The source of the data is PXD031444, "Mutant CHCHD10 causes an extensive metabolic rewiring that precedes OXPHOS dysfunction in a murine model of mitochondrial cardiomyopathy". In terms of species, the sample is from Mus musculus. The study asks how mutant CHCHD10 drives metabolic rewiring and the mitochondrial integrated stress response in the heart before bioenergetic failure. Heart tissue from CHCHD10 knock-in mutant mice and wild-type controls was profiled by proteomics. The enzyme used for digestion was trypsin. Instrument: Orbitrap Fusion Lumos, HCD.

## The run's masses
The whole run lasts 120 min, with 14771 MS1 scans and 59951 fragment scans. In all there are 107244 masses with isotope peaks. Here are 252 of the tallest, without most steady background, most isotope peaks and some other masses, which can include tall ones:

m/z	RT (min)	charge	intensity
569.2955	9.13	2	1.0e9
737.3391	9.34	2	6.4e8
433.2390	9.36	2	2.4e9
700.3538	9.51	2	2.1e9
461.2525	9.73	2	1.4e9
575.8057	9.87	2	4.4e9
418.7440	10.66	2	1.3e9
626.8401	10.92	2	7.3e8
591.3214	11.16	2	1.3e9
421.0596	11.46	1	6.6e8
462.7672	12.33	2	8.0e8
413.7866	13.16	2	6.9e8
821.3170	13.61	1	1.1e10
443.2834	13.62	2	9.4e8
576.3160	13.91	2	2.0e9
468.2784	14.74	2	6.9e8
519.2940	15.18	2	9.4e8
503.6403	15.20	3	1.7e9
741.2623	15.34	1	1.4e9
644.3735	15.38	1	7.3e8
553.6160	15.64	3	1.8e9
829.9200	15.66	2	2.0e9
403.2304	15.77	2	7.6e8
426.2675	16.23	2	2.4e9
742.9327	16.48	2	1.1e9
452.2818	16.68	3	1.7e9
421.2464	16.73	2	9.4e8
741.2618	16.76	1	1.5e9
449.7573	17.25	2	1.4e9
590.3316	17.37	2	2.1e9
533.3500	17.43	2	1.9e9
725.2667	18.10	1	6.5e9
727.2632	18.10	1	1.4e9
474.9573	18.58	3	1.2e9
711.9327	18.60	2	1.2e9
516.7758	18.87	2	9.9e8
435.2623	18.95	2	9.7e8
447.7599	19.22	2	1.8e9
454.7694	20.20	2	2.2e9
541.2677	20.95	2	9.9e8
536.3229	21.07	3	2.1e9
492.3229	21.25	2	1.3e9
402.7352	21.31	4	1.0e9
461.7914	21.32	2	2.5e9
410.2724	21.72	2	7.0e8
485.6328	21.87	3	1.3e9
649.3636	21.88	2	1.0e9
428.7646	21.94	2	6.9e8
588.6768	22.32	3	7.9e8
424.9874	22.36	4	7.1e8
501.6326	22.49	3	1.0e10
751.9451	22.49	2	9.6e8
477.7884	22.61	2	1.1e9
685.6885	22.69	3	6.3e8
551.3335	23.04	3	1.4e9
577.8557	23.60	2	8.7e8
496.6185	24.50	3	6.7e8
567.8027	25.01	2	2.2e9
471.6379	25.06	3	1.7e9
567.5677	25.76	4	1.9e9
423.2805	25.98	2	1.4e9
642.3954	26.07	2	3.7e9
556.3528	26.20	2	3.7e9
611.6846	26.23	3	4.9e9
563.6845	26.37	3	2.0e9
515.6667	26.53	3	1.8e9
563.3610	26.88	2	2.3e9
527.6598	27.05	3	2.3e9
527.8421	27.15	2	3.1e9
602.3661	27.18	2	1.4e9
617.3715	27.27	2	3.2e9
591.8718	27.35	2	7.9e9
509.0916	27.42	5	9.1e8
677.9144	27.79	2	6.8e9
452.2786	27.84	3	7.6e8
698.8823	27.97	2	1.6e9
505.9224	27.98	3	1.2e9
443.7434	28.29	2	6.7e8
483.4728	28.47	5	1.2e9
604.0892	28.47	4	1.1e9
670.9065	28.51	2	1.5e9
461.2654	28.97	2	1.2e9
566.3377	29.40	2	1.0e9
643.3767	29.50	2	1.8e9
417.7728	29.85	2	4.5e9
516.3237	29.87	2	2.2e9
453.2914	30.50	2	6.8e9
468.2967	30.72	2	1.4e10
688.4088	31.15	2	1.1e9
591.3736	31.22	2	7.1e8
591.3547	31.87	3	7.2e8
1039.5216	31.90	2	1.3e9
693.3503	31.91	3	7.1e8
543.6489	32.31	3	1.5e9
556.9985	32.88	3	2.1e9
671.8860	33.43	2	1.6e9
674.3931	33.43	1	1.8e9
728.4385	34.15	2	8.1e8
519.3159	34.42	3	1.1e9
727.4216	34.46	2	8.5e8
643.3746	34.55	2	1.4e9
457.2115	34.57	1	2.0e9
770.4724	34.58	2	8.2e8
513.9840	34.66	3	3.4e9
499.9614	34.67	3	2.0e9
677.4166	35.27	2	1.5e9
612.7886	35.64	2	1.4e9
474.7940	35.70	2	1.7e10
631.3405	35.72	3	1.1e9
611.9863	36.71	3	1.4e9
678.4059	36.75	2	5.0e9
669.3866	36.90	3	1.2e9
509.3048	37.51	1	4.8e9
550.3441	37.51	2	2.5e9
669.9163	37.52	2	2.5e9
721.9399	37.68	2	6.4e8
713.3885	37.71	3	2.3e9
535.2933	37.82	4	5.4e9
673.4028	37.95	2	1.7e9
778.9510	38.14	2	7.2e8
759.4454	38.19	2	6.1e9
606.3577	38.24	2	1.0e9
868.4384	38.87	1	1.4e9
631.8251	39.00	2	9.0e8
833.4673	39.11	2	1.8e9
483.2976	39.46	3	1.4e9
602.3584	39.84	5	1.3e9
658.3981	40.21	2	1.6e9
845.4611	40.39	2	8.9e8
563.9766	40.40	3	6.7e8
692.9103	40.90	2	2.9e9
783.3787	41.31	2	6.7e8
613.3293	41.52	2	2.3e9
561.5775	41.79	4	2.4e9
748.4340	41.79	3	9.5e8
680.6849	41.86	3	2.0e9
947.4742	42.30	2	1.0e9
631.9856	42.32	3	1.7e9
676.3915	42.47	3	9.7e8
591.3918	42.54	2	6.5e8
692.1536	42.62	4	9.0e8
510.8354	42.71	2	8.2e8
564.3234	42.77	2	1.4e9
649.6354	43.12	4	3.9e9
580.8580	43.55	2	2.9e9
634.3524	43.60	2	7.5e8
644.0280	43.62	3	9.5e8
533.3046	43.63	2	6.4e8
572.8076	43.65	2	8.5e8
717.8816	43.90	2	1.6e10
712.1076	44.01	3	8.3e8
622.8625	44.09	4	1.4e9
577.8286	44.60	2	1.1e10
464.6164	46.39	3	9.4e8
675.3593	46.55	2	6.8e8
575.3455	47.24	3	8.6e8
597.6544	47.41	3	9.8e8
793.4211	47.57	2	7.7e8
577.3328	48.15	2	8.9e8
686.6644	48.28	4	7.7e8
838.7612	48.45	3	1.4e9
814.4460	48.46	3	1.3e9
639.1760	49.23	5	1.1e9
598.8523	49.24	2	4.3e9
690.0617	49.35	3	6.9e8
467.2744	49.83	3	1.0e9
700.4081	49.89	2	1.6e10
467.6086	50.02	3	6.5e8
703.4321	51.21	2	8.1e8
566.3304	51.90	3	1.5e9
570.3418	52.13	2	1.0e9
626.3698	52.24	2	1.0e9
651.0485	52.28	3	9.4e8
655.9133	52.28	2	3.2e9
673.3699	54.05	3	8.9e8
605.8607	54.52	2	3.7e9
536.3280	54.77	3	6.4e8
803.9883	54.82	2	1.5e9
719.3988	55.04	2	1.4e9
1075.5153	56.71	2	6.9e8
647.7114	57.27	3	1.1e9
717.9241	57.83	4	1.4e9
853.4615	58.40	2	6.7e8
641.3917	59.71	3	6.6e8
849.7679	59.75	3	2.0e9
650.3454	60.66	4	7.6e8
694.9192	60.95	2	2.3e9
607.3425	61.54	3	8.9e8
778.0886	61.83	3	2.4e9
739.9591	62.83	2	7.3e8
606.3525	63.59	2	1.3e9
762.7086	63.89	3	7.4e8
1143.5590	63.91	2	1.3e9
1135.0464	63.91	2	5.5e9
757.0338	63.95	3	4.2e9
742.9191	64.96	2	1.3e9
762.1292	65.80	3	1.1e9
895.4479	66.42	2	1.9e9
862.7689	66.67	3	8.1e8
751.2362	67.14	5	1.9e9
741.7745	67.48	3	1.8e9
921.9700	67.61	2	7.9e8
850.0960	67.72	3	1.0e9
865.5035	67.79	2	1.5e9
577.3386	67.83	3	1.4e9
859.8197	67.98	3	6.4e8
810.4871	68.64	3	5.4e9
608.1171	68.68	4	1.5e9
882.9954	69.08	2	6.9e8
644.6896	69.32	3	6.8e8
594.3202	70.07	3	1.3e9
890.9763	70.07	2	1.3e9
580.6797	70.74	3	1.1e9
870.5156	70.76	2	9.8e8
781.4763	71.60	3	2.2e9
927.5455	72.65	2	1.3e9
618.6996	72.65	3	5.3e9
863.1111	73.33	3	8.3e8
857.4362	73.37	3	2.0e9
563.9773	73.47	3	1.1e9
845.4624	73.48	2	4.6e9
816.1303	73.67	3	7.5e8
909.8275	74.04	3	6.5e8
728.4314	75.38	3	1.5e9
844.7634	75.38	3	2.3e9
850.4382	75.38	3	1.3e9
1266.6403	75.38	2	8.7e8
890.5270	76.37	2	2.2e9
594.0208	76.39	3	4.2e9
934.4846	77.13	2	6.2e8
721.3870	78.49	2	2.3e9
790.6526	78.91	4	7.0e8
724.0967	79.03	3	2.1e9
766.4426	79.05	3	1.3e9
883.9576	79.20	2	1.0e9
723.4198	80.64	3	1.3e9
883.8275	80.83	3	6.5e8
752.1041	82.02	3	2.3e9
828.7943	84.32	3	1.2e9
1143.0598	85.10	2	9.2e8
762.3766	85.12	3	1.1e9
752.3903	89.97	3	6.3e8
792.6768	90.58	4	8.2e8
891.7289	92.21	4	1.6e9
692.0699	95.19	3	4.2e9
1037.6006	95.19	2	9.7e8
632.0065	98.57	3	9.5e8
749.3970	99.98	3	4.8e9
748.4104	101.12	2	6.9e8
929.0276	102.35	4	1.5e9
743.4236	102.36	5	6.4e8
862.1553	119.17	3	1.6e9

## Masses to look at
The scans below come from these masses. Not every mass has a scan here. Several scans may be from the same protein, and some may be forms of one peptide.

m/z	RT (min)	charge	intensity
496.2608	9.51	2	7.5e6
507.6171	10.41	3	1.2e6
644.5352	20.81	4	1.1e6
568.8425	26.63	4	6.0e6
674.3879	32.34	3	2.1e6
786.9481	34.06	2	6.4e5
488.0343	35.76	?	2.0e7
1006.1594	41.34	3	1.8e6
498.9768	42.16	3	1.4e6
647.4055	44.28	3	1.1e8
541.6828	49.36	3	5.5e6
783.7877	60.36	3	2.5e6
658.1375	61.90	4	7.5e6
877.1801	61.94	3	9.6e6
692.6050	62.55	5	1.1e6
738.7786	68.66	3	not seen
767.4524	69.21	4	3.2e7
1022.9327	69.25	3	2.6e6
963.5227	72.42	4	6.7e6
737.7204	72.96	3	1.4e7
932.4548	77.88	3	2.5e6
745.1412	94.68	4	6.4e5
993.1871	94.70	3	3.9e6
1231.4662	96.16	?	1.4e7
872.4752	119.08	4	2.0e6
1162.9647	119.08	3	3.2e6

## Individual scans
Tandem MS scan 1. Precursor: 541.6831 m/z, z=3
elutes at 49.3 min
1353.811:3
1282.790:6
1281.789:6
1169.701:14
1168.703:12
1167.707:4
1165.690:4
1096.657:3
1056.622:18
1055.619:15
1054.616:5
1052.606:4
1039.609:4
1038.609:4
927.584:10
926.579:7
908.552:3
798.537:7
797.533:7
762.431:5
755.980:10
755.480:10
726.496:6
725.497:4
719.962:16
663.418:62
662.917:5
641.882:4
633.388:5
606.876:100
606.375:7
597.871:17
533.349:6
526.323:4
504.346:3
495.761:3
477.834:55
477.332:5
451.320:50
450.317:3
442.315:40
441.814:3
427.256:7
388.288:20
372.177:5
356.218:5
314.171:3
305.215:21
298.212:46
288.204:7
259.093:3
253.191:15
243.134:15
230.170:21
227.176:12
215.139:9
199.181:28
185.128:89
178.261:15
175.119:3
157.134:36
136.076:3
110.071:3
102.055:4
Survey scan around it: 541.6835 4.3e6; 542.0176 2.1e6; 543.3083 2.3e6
Ion assignments: y1 +K[TMTpro] (451.320), y2++ +K[TMTpro] (442.315), y3++ +A (477.834), y5++ +EE (606.876), y6++ +L (663.418), y7++ +L (719.962), y8++ +A (755.480), b2 +IA (185.128), b3 +L (298.212), y4-H2O++ (533.349), y5-H2O++ (597.871), a2 (157.134), int LL-CO (199.181), int LE-CO (215.139), int LL (227.176), int LE (243.134), int EE (259.093), int LLE (356.218), int LEE (372.177), int ALLE (427.256), int AK[TMTpro] (504.346), int EAK[TMTpro] (633.388), int EEAK[TMTpro] (762.431), E immonium (102.055), tag ion (305.215), y8++ iso1 (755.980)
Leading candidate: IALLEEAK[TMTpro]K[TMTpro] [almost certain, 99%]
Protein: Radixin (Rdx, P26043)

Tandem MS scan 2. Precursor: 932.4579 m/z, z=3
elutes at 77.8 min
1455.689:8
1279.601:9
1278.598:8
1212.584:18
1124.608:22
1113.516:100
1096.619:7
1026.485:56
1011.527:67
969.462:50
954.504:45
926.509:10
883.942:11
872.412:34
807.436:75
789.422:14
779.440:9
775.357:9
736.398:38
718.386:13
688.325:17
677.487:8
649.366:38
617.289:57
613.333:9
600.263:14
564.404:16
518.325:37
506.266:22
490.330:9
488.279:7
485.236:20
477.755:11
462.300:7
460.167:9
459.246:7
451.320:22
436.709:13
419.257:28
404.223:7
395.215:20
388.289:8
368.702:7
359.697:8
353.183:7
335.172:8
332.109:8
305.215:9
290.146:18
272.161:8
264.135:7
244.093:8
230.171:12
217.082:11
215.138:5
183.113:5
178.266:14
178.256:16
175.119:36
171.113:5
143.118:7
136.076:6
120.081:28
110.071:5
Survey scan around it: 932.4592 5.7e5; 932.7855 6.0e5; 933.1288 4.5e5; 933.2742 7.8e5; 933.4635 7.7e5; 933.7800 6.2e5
Ion assignments: y1 +R (175.119), y2 +D (290.146), y5 +PTE (617.289), y6 +A (688.325), y7 +S (775.357), y8 +P (872.412), y8++ (436.709), y9 +P (969.462), y9++ (485.236), y10 +G (1026.485), y11 +S (1113.516), y12 +V (1212.584), b1 +[TMTpro]-N (419.257), b2 +V (518.325), b3 +M (649.366), b4 +S (736.398), b5 +A (807.436), b6 +F (954.504), b7 +G (1011.527), b8 +L (1124.608), y5-NH3 (600.263), b4-H2O (718.386), b5-H2O (789.422), a2 (490.330), a5 (779.440), a6 (926.509), a8 (1096.619), int GL-CO (143.118), int GL (171.113), int LT (215.138), int TD (217.082), int DQ (244.093), int GLT (272.161), int TDD (332.109), int PPSA (353.183), int TDDQ (460.167), F immonium (120.081), tag ion (305.215)
Leading candidate: [TMTpro]-NVMSAFGLTDDQVSGPPSAPTEDR [almost certain, 99%]
Protein: TFG protein (Tfg, Q9Z1A1)

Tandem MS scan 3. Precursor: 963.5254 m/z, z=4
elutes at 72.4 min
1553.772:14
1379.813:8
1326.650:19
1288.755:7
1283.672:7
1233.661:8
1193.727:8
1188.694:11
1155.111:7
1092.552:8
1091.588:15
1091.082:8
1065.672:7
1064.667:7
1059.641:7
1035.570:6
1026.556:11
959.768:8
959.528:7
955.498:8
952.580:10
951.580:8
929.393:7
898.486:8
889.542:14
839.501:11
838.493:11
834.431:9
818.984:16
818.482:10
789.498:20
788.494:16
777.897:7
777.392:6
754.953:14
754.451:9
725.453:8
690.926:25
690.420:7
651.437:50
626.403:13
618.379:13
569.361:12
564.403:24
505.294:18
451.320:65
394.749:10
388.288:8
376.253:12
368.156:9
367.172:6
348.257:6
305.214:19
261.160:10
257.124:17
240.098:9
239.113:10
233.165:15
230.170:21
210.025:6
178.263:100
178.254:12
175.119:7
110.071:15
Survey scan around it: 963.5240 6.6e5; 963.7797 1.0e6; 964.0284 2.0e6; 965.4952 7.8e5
Ion assignments: y1 +K[TMTpro] (451.320), y2 +L (564.403), y3 +S (651.437), y4 +H (788.494), y4++ (394.749), y5 +T (889.542), y7 +GL (1059.641), y8 +E (1188.694), b1 +[TMTpro]-A (376.253), b2 +E (505.294), b3 +I (618.379), b5++ +SK[TMTpro] (569.361), b7++ +LE (690.420), b8++ +Q (754.451), b9++ +Q (818.482), b12++ +C[Carbamidomethyl]QQ (1026.556), a1 (348.257), H immonium (110.071), tag ion (305.214), b8++ iso1 (754.953), b9++ iso1 (818.984)
Leading candidate: [TMTpro]-AEISK[TMTpro]LEQQC[Carbamidomethyl]QQQQQQVEGLTHSLK[TMTpro] [almost certain, 99%]
Protein: Nuclear mitotic apparatus protein 1 (Numa1, E9Q7G0)

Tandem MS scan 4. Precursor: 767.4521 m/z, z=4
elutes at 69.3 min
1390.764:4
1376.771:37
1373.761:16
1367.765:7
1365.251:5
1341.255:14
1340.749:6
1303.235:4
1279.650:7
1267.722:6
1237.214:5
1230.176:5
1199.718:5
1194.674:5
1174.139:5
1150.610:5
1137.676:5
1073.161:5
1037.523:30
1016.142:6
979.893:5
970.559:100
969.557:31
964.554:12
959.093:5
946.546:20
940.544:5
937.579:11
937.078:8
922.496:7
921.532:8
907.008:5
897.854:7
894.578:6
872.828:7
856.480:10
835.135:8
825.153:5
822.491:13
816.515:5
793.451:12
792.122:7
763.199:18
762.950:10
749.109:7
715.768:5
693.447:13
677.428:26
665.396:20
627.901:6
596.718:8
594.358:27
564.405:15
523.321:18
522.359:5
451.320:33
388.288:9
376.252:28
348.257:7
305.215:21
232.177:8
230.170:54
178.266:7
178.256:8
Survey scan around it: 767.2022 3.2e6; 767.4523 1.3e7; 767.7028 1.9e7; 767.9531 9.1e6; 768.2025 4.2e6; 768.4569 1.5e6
Ion assignments: y1 +K[TMTpro] (451.320), y2 +L (564.405), y3 +E (693.447), y4 +E (822.491), y5++ +K[TMTpro] (627.901), y7++ +K[TMTpro]T (894.578), y7+++ (596.718), y8++ +E (959.093), y9+++ +L (677.428), y10++ +D (1073.161), y10+++ (715.768), y11++ +E (1137.676), y13++ +AQ (1237.214), y13+++ (825.153), y15+++ +FA (897.854), b1 +[TMTpro]-A (376.252), b2 +F (523.321), b3 +A (594.358), b4 +A (665.396), b5 +Q (793.451), b6 +E (922.496), b7 +D (1037.523), b8 +L (1150.610), b9 +E (1279.650), b10++ +K[TMTpro] (856.480), b11++ +T (907.008), b12+++ +K[TMTpro] (749.109), b13+++ +E (792.122), b14+++ +E (835.135), b15+++ +L (872.828), a1 (348.257), parent-H2O++++ (762.950), parent-NH3++++ (763.199), tag ion (305.215)
Leading candidate: [TMTpro]-AFAAQEDLEK[TMTpro]TK[TMTpro]EELK[TMTpro] [almost certain, 99%]
Protein: Radixin (Rdx, P26043)

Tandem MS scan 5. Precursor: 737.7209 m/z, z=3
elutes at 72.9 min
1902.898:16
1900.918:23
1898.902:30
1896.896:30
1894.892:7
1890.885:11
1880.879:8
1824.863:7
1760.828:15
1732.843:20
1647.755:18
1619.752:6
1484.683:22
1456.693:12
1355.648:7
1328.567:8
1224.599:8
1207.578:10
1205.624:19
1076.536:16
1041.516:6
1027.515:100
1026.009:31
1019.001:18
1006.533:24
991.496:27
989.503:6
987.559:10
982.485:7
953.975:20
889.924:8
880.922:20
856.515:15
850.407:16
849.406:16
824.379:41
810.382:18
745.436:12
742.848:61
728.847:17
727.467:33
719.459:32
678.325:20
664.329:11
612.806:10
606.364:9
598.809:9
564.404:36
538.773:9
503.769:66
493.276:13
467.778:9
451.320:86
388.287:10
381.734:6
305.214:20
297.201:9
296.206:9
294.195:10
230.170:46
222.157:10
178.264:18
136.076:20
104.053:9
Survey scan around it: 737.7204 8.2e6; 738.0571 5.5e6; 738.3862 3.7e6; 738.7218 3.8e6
Ion assignments: y1 +K[TMTpro] (451.320), y2 +L (564.404), y3 +Y (727.467), y4 +E (856.515), y5 +M (987.559), y7 +SM (1205.624), b2 +[TMTpro]-GM (493.276), b3 +L (606.364), b4++ +R (381.734), b6 +ED (1006.533), b6++ (503.769), b8 +SM (1224.599), b8++ (612.806), b9 +M (1355.648), b9++ (678.325), b10 +E (1484.683), b10++ (742.848), b11 +Y (1647.755), b11++ (824.379), b12 +L (1760.828), b12++ (880.922), b4-NH3 (745.436), b6-NH3 (989.503), b7-NH3 (1076.536), b7-NH3++ (538.773), b8-NH3 (1207.578), a10 (1456.693), a11 (1619.752), a12 (1732.843), M immonium (104.053), Y immonium (136.076), tag ion (305.214)
Leading candidate: [TMTpro]-GMLREDSMMEYLK[TMTpro] [almost certain, 99%]
Protein: Radixin (Rdx, P26043)

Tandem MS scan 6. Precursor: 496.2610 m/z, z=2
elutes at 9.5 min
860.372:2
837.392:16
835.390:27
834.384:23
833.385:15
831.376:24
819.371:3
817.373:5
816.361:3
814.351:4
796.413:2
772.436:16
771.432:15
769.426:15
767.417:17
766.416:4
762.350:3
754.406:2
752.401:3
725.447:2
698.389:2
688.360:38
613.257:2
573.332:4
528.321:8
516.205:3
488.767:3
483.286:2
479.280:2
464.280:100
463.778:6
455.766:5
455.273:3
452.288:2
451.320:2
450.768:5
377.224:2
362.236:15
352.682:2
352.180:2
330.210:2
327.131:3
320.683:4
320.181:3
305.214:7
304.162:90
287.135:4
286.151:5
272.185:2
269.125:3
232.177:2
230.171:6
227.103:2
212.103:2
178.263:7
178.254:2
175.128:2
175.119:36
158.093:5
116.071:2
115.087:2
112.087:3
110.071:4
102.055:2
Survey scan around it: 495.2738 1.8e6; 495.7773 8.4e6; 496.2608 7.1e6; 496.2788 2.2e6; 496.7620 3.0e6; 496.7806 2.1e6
Ion assignments: no assignments
Leading candidate: not identified

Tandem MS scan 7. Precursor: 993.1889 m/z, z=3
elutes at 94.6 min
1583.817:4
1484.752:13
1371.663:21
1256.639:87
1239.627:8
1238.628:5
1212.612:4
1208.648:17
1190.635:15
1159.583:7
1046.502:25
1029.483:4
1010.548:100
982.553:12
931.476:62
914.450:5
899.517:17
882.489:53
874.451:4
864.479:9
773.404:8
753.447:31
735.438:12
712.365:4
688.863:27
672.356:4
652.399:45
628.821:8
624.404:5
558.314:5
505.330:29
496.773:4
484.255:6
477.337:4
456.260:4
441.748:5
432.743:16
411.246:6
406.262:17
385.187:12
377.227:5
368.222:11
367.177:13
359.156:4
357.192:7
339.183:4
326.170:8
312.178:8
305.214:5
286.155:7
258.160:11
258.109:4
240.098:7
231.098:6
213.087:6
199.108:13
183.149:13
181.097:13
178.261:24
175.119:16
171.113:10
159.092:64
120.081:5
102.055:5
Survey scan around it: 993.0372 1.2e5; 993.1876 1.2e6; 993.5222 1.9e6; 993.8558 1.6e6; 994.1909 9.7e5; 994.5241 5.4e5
Ion assignments: y1 +R (175.119), y2 +H (312.178), y3 +V (411.246), y4 +F (558.314), y5 +N (672.356), y6 +T (773.404), y7 +T (874.451), y8 +G (931.476), y9 +D (1046.502), y10 +I (1159.583), y11 +P (1256.639), y11++ (628.821), y12 +D (1371.663), y13 +I (1484.752), y14 +V (1583.817), b1 +[TMTpro]-T (406.262), b2 +V (505.330), b3 +F (652.399), b4 +T (753.447), b5 +E (882.489), b6 +Q (1010.548), b8 +PT (1208.648), y8-NH3 (914.450), y9-NH3 (1029.483), y11-H2O (1238.628), b4-H2O (735.438), b5-H2O (864.479), b8-H2O (1190.635), a2 (477.337), a3 (624.404), a6 (982.553), int PT-CO (171.113), int PT-H2O (181.097), int PT (199.108), int DP (213.087), int TE (231.098), int EQ-H2O (240.098), int EQ (258.109), int WV-CO (258.160), int WV (286.155), int IDP (326.170), int TEQ (359.156), int PTW-H2O (367.177), int PTW (385.187), int PTWV (484.255), int PTWVID (712.365), E immonium (102.055), F immonium (120.081), W immonium (159.092), tag ion (305.214)
Leading candidate: [TMTpro]-TVFTEQPTWVIDPIDGTTNFVHR [almost certain, 99%]
Protein: a variant or close relative of Inositol monophosphatase 1 (Impa1, O55023)

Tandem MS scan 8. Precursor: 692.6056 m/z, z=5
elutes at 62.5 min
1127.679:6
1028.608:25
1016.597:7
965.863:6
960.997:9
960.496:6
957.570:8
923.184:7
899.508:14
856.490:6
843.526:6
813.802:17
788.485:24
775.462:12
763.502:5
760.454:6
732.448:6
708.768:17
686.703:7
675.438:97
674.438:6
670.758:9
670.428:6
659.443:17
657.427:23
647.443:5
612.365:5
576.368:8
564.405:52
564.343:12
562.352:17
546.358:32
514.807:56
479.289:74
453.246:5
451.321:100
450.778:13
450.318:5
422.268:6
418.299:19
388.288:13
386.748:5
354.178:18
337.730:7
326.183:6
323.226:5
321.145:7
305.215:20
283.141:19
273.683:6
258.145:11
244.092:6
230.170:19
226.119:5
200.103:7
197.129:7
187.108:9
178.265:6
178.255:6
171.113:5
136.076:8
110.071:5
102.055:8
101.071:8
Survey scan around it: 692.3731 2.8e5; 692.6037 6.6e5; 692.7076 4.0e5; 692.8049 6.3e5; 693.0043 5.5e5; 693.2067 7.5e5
Ion assignments: y1 +K[TMTpro] (451.321), y2 +L (564.405), y4 +AQ (763.502), b1 +[TMTpro]-L (418.299), b2 +Q (546.358), b3 +L (659.443), b4 +E (788.485), b6 +ID (1016.597), b9+++ +QK[TMTpro]K[TMTpro] (670.428), b10+++ +D (708.768), b11+++ +A (732.448), b12+++ +E (775.462), b13+++ +D (813.802), b14+++ +Q (856.490), b15+++ +E (899.508), b16+++ +A (923.184), b17+++ +Q (965.863), y3-NH3 (675.438), int AQ (200.103), int DQ (244.092), Q immonium (101.071), E immonium (102.055), tag ion (305.215), b9+++ iso1 (670.758)
Leading candidate: [TMTpro]-LQLEIDQK[TMTpro]K[TMTpro]DAEDQEAQLK[TMTpro] [almost certain, 99%]
Protein: Nuclear migration protein nudC (Nudc, O35685)

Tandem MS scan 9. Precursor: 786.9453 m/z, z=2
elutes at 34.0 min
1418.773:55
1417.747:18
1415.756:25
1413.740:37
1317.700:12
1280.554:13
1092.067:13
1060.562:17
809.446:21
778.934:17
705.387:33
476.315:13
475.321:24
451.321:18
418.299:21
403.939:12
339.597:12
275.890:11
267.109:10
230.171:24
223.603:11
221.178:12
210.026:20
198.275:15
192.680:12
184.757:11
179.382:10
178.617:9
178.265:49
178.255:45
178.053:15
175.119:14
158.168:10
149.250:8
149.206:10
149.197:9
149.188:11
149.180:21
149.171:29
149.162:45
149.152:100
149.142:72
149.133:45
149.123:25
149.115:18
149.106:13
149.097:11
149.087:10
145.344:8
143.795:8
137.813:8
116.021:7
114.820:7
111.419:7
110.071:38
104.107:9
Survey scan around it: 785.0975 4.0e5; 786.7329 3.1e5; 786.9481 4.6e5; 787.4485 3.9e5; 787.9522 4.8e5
Ion assignments: no assignments
Leading candidate: no reliable match

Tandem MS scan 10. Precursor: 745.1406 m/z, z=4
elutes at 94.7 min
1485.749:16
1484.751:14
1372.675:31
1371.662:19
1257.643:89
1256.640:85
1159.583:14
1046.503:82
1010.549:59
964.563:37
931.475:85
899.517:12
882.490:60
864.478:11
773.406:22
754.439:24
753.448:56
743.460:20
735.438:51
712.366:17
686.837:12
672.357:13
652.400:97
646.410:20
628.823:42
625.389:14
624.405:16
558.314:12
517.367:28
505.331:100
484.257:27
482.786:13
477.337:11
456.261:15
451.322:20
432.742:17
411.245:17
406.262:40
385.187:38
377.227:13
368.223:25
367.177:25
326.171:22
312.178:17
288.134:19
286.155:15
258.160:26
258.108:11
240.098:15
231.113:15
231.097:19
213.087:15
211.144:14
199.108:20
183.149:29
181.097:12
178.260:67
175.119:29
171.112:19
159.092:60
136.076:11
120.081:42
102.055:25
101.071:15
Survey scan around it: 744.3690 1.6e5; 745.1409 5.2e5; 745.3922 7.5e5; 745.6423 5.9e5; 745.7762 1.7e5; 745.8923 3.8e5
Same neutral mass as scan 7, in a different charge state and at about the same time. Shared peaks include that scan's y6, y8, y9, y10, y11, y11++, y12 and y13.
Ion assignments: y1 +R (175.119), y2 +H (312.178), y3 +V (411.245), y4 +F (558.314), y5 +N (672.357), y6 +T (773.406), y8 +GT (931.475), y9 +D (1046.503), y10 +I (1159.583), y11 +P (1256.640), y11++ (628.823), y12 +D (1371.662), y13 +I (1484.751), b1 +[TMTpro]-T (406.262), b2 +V (505.331), b3 +F (652.400), b4 +T (753.448), b5 +E (882.490), b6 +Q (1010.549), b4-H2O (735.438), b5-H2O (864.478), a2 (477.337), a3 (624.405), int PT-CO (171.112), int PT-H2O (181.097), int PI-CO (183.149), int PT (199.108), int PI (211.144), int DP (213.087), int TE (231.097), int EQ-H2O (240.098), int EQ (258.108), int WV-CO (258.160), int WV (286.155), int TW (288.134), int IDP (326.171), int PTW-H2O (367.177), int PTW (385.187), int PTWV (484.257), int PTWVID (712.366), Q immonium (101.071), E immonium (102.055), F immonium (120.081), W immonium (159.092), y11 iso1 (1257.643), y12 iso1 (1372.675), y13 iso1 (1485.749)
Leading candidate: [TMTpro]-TVFTEQPTWVIDPIDGTTNFVHR [almost certain, 99%]
Protein: a variant or close relative of Inositol monophosphatase 1 (Impa1, O55023)

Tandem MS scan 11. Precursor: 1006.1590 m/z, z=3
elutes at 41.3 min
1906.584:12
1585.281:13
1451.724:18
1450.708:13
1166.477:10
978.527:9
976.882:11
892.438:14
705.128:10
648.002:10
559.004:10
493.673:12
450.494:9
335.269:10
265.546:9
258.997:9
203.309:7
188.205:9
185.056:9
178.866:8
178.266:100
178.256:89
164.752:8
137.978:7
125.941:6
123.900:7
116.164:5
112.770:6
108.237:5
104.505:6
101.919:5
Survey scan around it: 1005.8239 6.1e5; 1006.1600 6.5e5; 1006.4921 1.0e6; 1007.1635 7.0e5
Ion assignments: no assignments
Leading candidate: not identified

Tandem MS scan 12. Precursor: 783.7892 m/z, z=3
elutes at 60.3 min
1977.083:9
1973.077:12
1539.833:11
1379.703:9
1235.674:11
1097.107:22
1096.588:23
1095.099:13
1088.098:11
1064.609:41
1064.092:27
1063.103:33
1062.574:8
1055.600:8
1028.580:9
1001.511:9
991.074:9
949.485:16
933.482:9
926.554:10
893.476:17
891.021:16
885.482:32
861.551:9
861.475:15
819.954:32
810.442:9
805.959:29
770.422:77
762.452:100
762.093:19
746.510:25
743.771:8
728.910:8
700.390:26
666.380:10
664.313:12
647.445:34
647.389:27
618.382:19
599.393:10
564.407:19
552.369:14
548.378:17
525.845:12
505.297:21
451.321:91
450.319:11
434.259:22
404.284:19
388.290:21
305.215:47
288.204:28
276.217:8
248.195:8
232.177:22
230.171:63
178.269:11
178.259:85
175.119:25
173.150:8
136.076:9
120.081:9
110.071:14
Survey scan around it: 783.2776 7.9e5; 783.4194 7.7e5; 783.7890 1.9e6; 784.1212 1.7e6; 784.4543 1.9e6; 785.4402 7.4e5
Ion assignments: y1 +K[TMTpro] (451.321), y2 +I (564.407), b1 +[TMTpro]-E (434.259), b2 +A (505.297), b3 +L (618.382), b4++ +K[TMTpro] (525.845), b6++ +NE (647.389), b8 +MD (1539.833), b8++ (770.422), b9++ +V (819.954), b10++ +M[Oxidation] (893.476), y3-CH4SO (647.445), y4-CH4SO (746.510), y8-CH4SO (1235.674), parent-CH4SO+++ (762.452), tag ion (305.215)
Leading candidate: [TMTpro]-EALK[TMTpro]NEMDVM[Oxidation]IK[TMTpro] [highly likely, 90%]
Protein: Inositol monophosphatase 1 (Impa1, O55023)

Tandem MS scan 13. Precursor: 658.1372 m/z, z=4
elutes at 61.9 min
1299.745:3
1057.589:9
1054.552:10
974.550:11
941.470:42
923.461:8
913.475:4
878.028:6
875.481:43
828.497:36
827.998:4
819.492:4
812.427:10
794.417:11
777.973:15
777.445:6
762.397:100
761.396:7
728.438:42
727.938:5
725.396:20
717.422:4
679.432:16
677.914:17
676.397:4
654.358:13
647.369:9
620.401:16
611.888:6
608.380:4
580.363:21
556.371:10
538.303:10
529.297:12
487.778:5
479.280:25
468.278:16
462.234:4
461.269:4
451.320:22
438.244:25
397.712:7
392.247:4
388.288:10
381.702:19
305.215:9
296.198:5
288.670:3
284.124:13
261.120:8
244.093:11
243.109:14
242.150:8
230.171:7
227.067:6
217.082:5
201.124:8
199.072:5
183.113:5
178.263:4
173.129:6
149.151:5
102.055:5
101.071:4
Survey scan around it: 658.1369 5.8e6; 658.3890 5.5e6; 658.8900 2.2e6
Ion assignments: y1 +K[TMTpro] (451.320), y2 +E (580.363), y3 +V (679.432), y4++ +K[TMTpro] (556.371), y5++ +Q (620.401), y6++ +D (677.914), y7++ +T (728.438), y8++ +V (777.973), y9++ +T (828.497), y10++ +V (878.028), b1 +[TMTpro]-S (392.247), b2 +S (479.280), b4 +PA (647.369), b5 +D (762.397), b6 +L (875.481), b7 +V (974.550), y5-NH3++ (611.888), y9-H2O++ (819.492), b2-H2O (461.269), b8-H2O (1057.589), int VT-CO (173.129), int VT-H2O (183.113), int TD-H2O (199.072), int VT (201.124), int TD (217.082), int DQ (244.093), int PAD (284.124), int DQK[TMTpro] (676.397), int TDQK[TMTpro] (777.445), Q immonium (101.071), E immonium (102.055), tag ion (305.215)
Leading candidate: [TMTpro]-SSPADLVTVTDQK[TMTpro]VEK[TMTpro] [almost certain, 99%]
Protein: Inositol monophosphatase 1 (Impa1, O55023)

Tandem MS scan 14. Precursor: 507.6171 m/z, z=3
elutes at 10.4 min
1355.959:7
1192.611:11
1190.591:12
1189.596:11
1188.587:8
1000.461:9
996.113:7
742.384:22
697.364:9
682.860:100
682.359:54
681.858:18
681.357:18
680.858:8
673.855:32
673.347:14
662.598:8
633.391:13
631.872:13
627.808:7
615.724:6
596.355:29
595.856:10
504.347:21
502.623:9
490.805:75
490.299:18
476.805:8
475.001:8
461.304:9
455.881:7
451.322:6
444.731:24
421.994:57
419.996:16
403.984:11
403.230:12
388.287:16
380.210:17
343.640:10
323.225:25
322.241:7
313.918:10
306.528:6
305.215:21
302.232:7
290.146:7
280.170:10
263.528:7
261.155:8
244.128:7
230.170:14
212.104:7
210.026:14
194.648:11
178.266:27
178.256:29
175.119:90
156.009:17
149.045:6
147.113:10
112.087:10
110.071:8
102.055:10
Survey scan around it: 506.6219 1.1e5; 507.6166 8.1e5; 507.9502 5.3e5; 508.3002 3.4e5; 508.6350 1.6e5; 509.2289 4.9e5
Ion assignments: y1 +R (175.119), y2 +D (290.146), y3 +L (403.230), y4++ +R (280.170), y6++ +AE (380.210), y7++ +E (444.731), b2 +AK[TMTpro] (504.347), b3 +E (633.391), y6-NH3 (742.384), E immonium (102.055), R-NH3 immonium (112.087), tag ion (305.215)
Leading candidate: AK[TMTpro]EEAERLDR [almost certain, 99%]
Protein: Radixin (Rdx, P26043)

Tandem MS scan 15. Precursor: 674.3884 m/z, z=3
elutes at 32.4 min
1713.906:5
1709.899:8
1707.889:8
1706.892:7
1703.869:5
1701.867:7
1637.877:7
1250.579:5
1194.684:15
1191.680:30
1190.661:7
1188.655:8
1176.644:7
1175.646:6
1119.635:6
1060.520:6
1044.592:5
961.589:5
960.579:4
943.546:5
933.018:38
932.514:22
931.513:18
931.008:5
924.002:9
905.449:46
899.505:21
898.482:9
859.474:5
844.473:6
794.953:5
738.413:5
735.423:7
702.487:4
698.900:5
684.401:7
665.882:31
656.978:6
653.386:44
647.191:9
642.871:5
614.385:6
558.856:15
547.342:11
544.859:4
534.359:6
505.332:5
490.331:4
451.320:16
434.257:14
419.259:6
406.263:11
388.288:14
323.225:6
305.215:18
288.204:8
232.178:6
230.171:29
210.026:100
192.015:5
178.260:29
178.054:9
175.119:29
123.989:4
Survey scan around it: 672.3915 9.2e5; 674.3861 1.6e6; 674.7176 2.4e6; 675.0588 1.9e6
Ion assignments: y1 +R (175.119), y8 (905.449), b1 +[TMTpro]-E (434.257), b2 +I (547.342), b3 +H (684.401), b4++ +K[TMTpro] (558.856), a1 (406.263), tag ion (305.215)
Leading candidate: [TMTpro]-EIHK[TMTpro]PGYLANDR [highly likely, 90%]
Protein: Radixin (Rdx, P26043)

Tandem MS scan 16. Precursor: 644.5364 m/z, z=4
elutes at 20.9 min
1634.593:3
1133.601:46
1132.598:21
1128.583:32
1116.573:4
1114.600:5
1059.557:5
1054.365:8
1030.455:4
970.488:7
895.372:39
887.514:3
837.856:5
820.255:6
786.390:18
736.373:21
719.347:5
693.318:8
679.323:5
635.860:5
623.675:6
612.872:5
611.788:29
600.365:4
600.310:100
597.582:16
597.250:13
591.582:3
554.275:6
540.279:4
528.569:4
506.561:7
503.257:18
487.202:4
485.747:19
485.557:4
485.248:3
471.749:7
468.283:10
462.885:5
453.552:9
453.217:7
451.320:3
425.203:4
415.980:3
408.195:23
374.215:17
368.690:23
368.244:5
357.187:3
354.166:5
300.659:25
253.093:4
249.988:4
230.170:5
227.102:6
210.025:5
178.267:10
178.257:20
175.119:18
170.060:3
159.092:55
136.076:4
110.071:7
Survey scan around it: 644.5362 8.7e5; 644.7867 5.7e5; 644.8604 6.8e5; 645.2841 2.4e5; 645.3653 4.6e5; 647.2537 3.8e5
Ion assignments: y1 +R (175.119), y3 +AQ (374.215), y4 +E (503.257), y5 +P (600.310), y5++ (300.659), y6 +W (786.390), y8 +ED (1030.455), b3 +[TMTpro]-C[Carbamidomethyl]RD (736.373), b3++ (368.690), b5 +PH (970.488), b5++ (485.747), b6++ +H (554.275), b7++ +D (611.788), b7+++ (408.195), b8++ +Y (693.318), b10++ +C[Carbamidomethyl]E (837.856), b11++ +D (895.372), b11+++ (597.250), y3-NH3 (357.187), y4-H2O (485.248), b3-NH3 (719.347), int PE (227.102), int HD (253.093), int DPHH (487.202), H immonium (110.071), Y immonium (136.076), W immonium (159.092), b11+++ iso1 (597.582)
Leading candidate: [TMTpro]-C[Carbamidomethyl]RDPHHDYC[Carbamidomethyl]EDWPEAQR [almost certain, 99%]
Protein: ER membrane protein complex subunit 8 (Emc8, O70378)

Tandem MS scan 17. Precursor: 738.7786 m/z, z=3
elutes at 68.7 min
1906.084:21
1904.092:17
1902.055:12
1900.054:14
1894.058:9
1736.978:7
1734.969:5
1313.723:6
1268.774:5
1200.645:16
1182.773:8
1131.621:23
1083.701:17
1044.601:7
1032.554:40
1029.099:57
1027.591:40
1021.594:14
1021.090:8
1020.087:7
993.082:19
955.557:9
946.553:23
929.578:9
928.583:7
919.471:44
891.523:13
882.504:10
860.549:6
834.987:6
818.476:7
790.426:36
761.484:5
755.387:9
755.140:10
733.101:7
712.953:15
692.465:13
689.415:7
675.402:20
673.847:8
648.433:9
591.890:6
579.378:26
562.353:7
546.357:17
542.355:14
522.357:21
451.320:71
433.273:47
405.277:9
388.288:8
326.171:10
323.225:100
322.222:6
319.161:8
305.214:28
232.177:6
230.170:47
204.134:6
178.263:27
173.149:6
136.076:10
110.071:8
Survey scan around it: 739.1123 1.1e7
Ion assignments: y1 +K[TMTpro] (451.320), y2 +Q (579.378), y9++ (834.987), y10++ +I (891.523), b1 +[TMTpro]-Q (433.273), b2 +I (546.357), b3 +E (675.402), b9++ (818.476), b10++ +Q (882.504), y2-NH3 (562.353), a1 (405.277), parent-NH3+++ (733.101), int QTVK[TMTpro] (761.484), tag ion (305.214)
Leading candidate: [TMTpro]-QIEEQTVK[TMTpro]AQK[TMTpro] [about even, 40%]; something unlisted [about even, 60%]
Protein: Radixin (Rdx, P26043), if the peptide is right

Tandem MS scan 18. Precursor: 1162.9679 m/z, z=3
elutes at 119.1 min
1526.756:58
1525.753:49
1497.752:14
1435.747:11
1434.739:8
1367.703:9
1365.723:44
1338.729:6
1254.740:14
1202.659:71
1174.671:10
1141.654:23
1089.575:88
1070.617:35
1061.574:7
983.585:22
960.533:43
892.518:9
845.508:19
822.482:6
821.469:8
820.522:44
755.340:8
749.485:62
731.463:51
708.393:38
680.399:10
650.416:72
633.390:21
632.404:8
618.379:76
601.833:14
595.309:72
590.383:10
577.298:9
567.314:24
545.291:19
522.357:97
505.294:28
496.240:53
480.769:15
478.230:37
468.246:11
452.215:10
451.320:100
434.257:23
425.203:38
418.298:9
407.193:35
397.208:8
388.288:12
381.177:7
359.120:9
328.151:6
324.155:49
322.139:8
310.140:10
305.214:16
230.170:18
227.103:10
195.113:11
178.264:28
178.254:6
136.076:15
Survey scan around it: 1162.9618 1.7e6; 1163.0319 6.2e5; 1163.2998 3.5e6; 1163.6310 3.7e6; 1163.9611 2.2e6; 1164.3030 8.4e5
Ion assignments: y1 +K[TMTpro] (451.320), y2 +A (522.357), y3 +Q (650.416), y4 +V (749.485), y5 +A (820.522), y6 +Y (983.585), y7 +S (1070.617), y8 +A (1141.654), y9 +L (1254.740), y17++ (1061.574), b1 +[TMTpro]-E (434.257), b2 +A (505.294), b3 +I (618.379), b4 +L (731.463), b5 +N (845.508), b6 +D (960.533), b7 +E (1089.575), b8 +I (1202.659), b9 +Y (1365.723), b10 +C[Carbamidomethyl] (1525.753), y3-H2O (632.404), y3-NH3 (633.390), a3 (590.383), a8 (1174.671), a10 (1497.752), int PP (195.113), int PE (227.103), int PET-H2O (310.140), int ASY (322.139), int PPE (324.155), int PET (328.151), int NDE (359.120), int PPET (425.203), int PPETA (496.240), int PPETAV (595.309), Y immonium (136.076), tag ion (305.214), b10 iso1 (1526.756)
Leading candidate: [TMTpro]-EAILNDEIYC[Carbamidomethyl]PPETAVLLASYAVQAK[TMTpro] [almost certain, 99%]
Protein: Radixin (Rdx, P26043)

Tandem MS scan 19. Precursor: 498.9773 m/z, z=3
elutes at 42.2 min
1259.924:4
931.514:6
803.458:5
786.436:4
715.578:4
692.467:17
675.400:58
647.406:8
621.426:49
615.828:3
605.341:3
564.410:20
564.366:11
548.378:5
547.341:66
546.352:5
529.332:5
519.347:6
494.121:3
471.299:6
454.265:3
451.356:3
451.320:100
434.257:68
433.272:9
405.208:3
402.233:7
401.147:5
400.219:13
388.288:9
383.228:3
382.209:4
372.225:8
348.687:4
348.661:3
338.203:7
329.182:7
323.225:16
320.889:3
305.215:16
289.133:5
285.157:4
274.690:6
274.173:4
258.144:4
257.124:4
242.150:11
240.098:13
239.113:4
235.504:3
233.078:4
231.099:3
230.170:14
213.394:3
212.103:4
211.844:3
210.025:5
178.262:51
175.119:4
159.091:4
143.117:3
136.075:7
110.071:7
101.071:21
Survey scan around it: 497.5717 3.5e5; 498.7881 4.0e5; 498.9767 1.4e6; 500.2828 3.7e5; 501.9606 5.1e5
Ion assignments: y1 +K[TMTpro] (451.320), y3 +GL (621.426), y4 +A (692.467), b1 +[TMTpro]-E (434.257), b2 +L (547.341), b3 +Q (675.400), b4 +Q (803.458), b6 +AG (931.514), b2-H2O (529.332), b4-NH3 (786.436), a2 (519.347), a3 (647.406), int LQ (242.150), int QQ (257.124), Q immonium (101.071), tag ion (305.215)
Leading candidate: [TMTpro]-ELQQAGLK[TMTpro] [almost certain, 99%]
Protein: Nuclear mitotic apparatus protein 1 (Numa1, E9Q7G0)

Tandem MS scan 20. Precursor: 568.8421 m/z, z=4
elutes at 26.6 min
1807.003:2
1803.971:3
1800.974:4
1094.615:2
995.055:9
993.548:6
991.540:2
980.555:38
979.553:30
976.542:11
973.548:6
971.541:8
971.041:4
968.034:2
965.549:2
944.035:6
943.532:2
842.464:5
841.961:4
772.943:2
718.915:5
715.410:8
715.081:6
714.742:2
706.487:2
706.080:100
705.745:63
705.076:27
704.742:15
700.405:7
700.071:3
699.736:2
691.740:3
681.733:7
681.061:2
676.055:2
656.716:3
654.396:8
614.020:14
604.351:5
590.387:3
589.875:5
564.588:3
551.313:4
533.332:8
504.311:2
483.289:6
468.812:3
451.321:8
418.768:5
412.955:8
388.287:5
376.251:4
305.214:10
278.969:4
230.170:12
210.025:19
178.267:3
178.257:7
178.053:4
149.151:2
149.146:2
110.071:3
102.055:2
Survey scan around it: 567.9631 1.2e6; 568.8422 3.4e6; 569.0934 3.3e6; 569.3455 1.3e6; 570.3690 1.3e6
Ion assignments: y1 +K[TMTpro] (451.321), y4++ +QTR (418.768), y5++ +E (483.289), y6 +E (1094.615), y7++ +L (604.351), b1 +[TMTpro]-A (376.251), b2 +Q (504.311), b3++ +K[TMTpro] (468.812), b4++ +E (533.332), b5++ +L (589.875), b6++ +E (654.396), b7++ +E (718.915), parent-NH3++++ (564.588), E immonium (102.055), tag ion (305.214)
Leading candidate: [TMTpro]-AQK[TMTpro]ELEEQTRK[TMTpro] [highly likely, 90%]
Protein: Radixin (Rdx, P26043)

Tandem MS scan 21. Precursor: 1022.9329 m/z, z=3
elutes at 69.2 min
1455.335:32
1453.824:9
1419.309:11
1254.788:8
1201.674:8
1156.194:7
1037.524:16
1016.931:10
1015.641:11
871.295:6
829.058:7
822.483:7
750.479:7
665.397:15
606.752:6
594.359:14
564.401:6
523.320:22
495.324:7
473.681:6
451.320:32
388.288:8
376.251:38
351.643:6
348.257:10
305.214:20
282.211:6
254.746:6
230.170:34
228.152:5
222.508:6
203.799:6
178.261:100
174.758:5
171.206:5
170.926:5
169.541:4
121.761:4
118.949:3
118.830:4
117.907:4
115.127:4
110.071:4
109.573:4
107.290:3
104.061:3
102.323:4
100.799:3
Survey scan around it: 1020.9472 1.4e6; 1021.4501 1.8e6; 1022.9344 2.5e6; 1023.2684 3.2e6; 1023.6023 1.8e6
Same neutral mass as scan 4, in a different charge state and at about the same time. Shared peaks include scan 4's b1, b2, b3, b4, b7, y1, y2 and y4.
Ion assignments: y1 +K[TMTpro] (451.320), y2 +L (564.401), y4 +EE (822.483), y5 +K[TMTpro] (1254.788), y9++ (1015.641), b1 +[TMTpro]-A (376.251), b2 +F (523.320), b3 +A (594.359), b4 +A (665.397), b7 +QED (1037.524), a1 (348.257), a2 (495.324), parent-H2O+++ (1016.931), tag ion (305.214)
Leading candidate: [TMTpro]-AFAAQEDLEK[TMTpro]TK[TMTpro]EELK[TMTpro] [almost certain, 99%]
Protein: Radixin (Rdx, P26043)

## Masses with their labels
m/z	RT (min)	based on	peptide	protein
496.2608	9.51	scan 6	unlabelled	-
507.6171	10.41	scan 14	AK[TMTpro]EEAERLDR	Rdx
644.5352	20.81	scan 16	[TMTpro]-C[Carbamidomethyl]RDPHHDYC[Carbamidomethyl]EDWPEAQR	Emc8
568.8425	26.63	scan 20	[TMTpro]-AQK[TMTpro]ELEEQTRK[TMTpro]	Rdx
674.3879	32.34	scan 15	[TMTpro]-EIHK[TMTpro]PGYLANDR	Rdx
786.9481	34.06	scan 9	unlabelled	-
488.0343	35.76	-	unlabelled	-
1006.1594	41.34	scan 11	unlabelled	-
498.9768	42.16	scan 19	[TMTpro]-ELQQAGLK[TMTpro]	Numa1
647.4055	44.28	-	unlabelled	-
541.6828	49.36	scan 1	IALLEEAK[TMTpro]K[TMTpro]	Rdx
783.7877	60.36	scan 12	[TMTpro]-EALK[TMTpro]NEMDVM[Oxidation]IK[TMTpro]	Impa1
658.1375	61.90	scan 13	[TMTpro]-SSPADLVTVTDQK[TMTpro]VEK[TMTpro]	Impa1
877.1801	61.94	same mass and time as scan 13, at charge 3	[TMTpro]-SSPADLVTVTDQK[TMTpro]VEK[TMTpro]	Impa1
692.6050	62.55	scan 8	[TMTpro]-LQLEIDQK[TMTpro]K[TMTpro]DAEDQEAQLK[TMTpro]	Nudc
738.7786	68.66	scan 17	[TMTpro]-QIEEQTVK[TMTpro]AQK[TMTpro] (only a guess)	Rdx, if the peptide is right
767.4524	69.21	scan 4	[TMTpro]-AFAAQEDLEK[TMTpro]TK[TMTpro]EELK[TMTpro]	Rdx
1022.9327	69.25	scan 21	[TMTpro]-AFAAQEDLEK[TMTpro]TK[TMTpro]EELK[TMTpro]	Rdx
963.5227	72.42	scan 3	[TMTpro]-AEISK[TMTpro]LEQQC[Carbamidomethyl]QQQQQQVEGLTHSLK[TMTpro]	Numa1
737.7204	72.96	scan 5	[TMTpro]-GMLREDSMMEYLK[TMTpro]	Rdx
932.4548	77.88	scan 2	[TMTpro]-NVMSAFGLTDDQVSGPPSAPTEDR	Tfg
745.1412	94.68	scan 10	[TMTpro]-TVFTEQPTWVIDPIDGTTNFVHR	a variant or close relative of Impa1
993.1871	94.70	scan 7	[TMTpro]-TVFTEQPTWVIDPIDGTTNFVHR	a variant or close relative of Impa1
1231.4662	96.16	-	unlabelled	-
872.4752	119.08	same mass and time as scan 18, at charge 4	[TMTpro]-EAILNDEIYC[Carbamidomethyl]PPETAVLLASYAVQAK[TMTpro]	Rdx
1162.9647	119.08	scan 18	[TMTpro]-EAILNDEIYC[Carbamidomethyl]PPETAVLLASYAVQAK[TMTpro]	Rdx

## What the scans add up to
- Scans 1, 4, 5, 14, 15, 18, 20 and 21: 7 peptides of Radixin (Rdx, P26043). These scans cover residues 108-133, 140-151, 181-193, 361-371, 382-391, 428-436 and 449-464 of its 583 residues. Scan 17 may belong here too.
- Scans 3 and 19: 2 peptides of Nuclear mitotic apparatus protein 1 (Numa1, E9Q7G0). These scans cover residues 1123-1147 and 1640-1647 of its 2094 residues.
- Scans 7, 10, 12 and 13: 3 peptides of Inositol monophosphatase 1 (Impa1, O55023) or of its close relatives.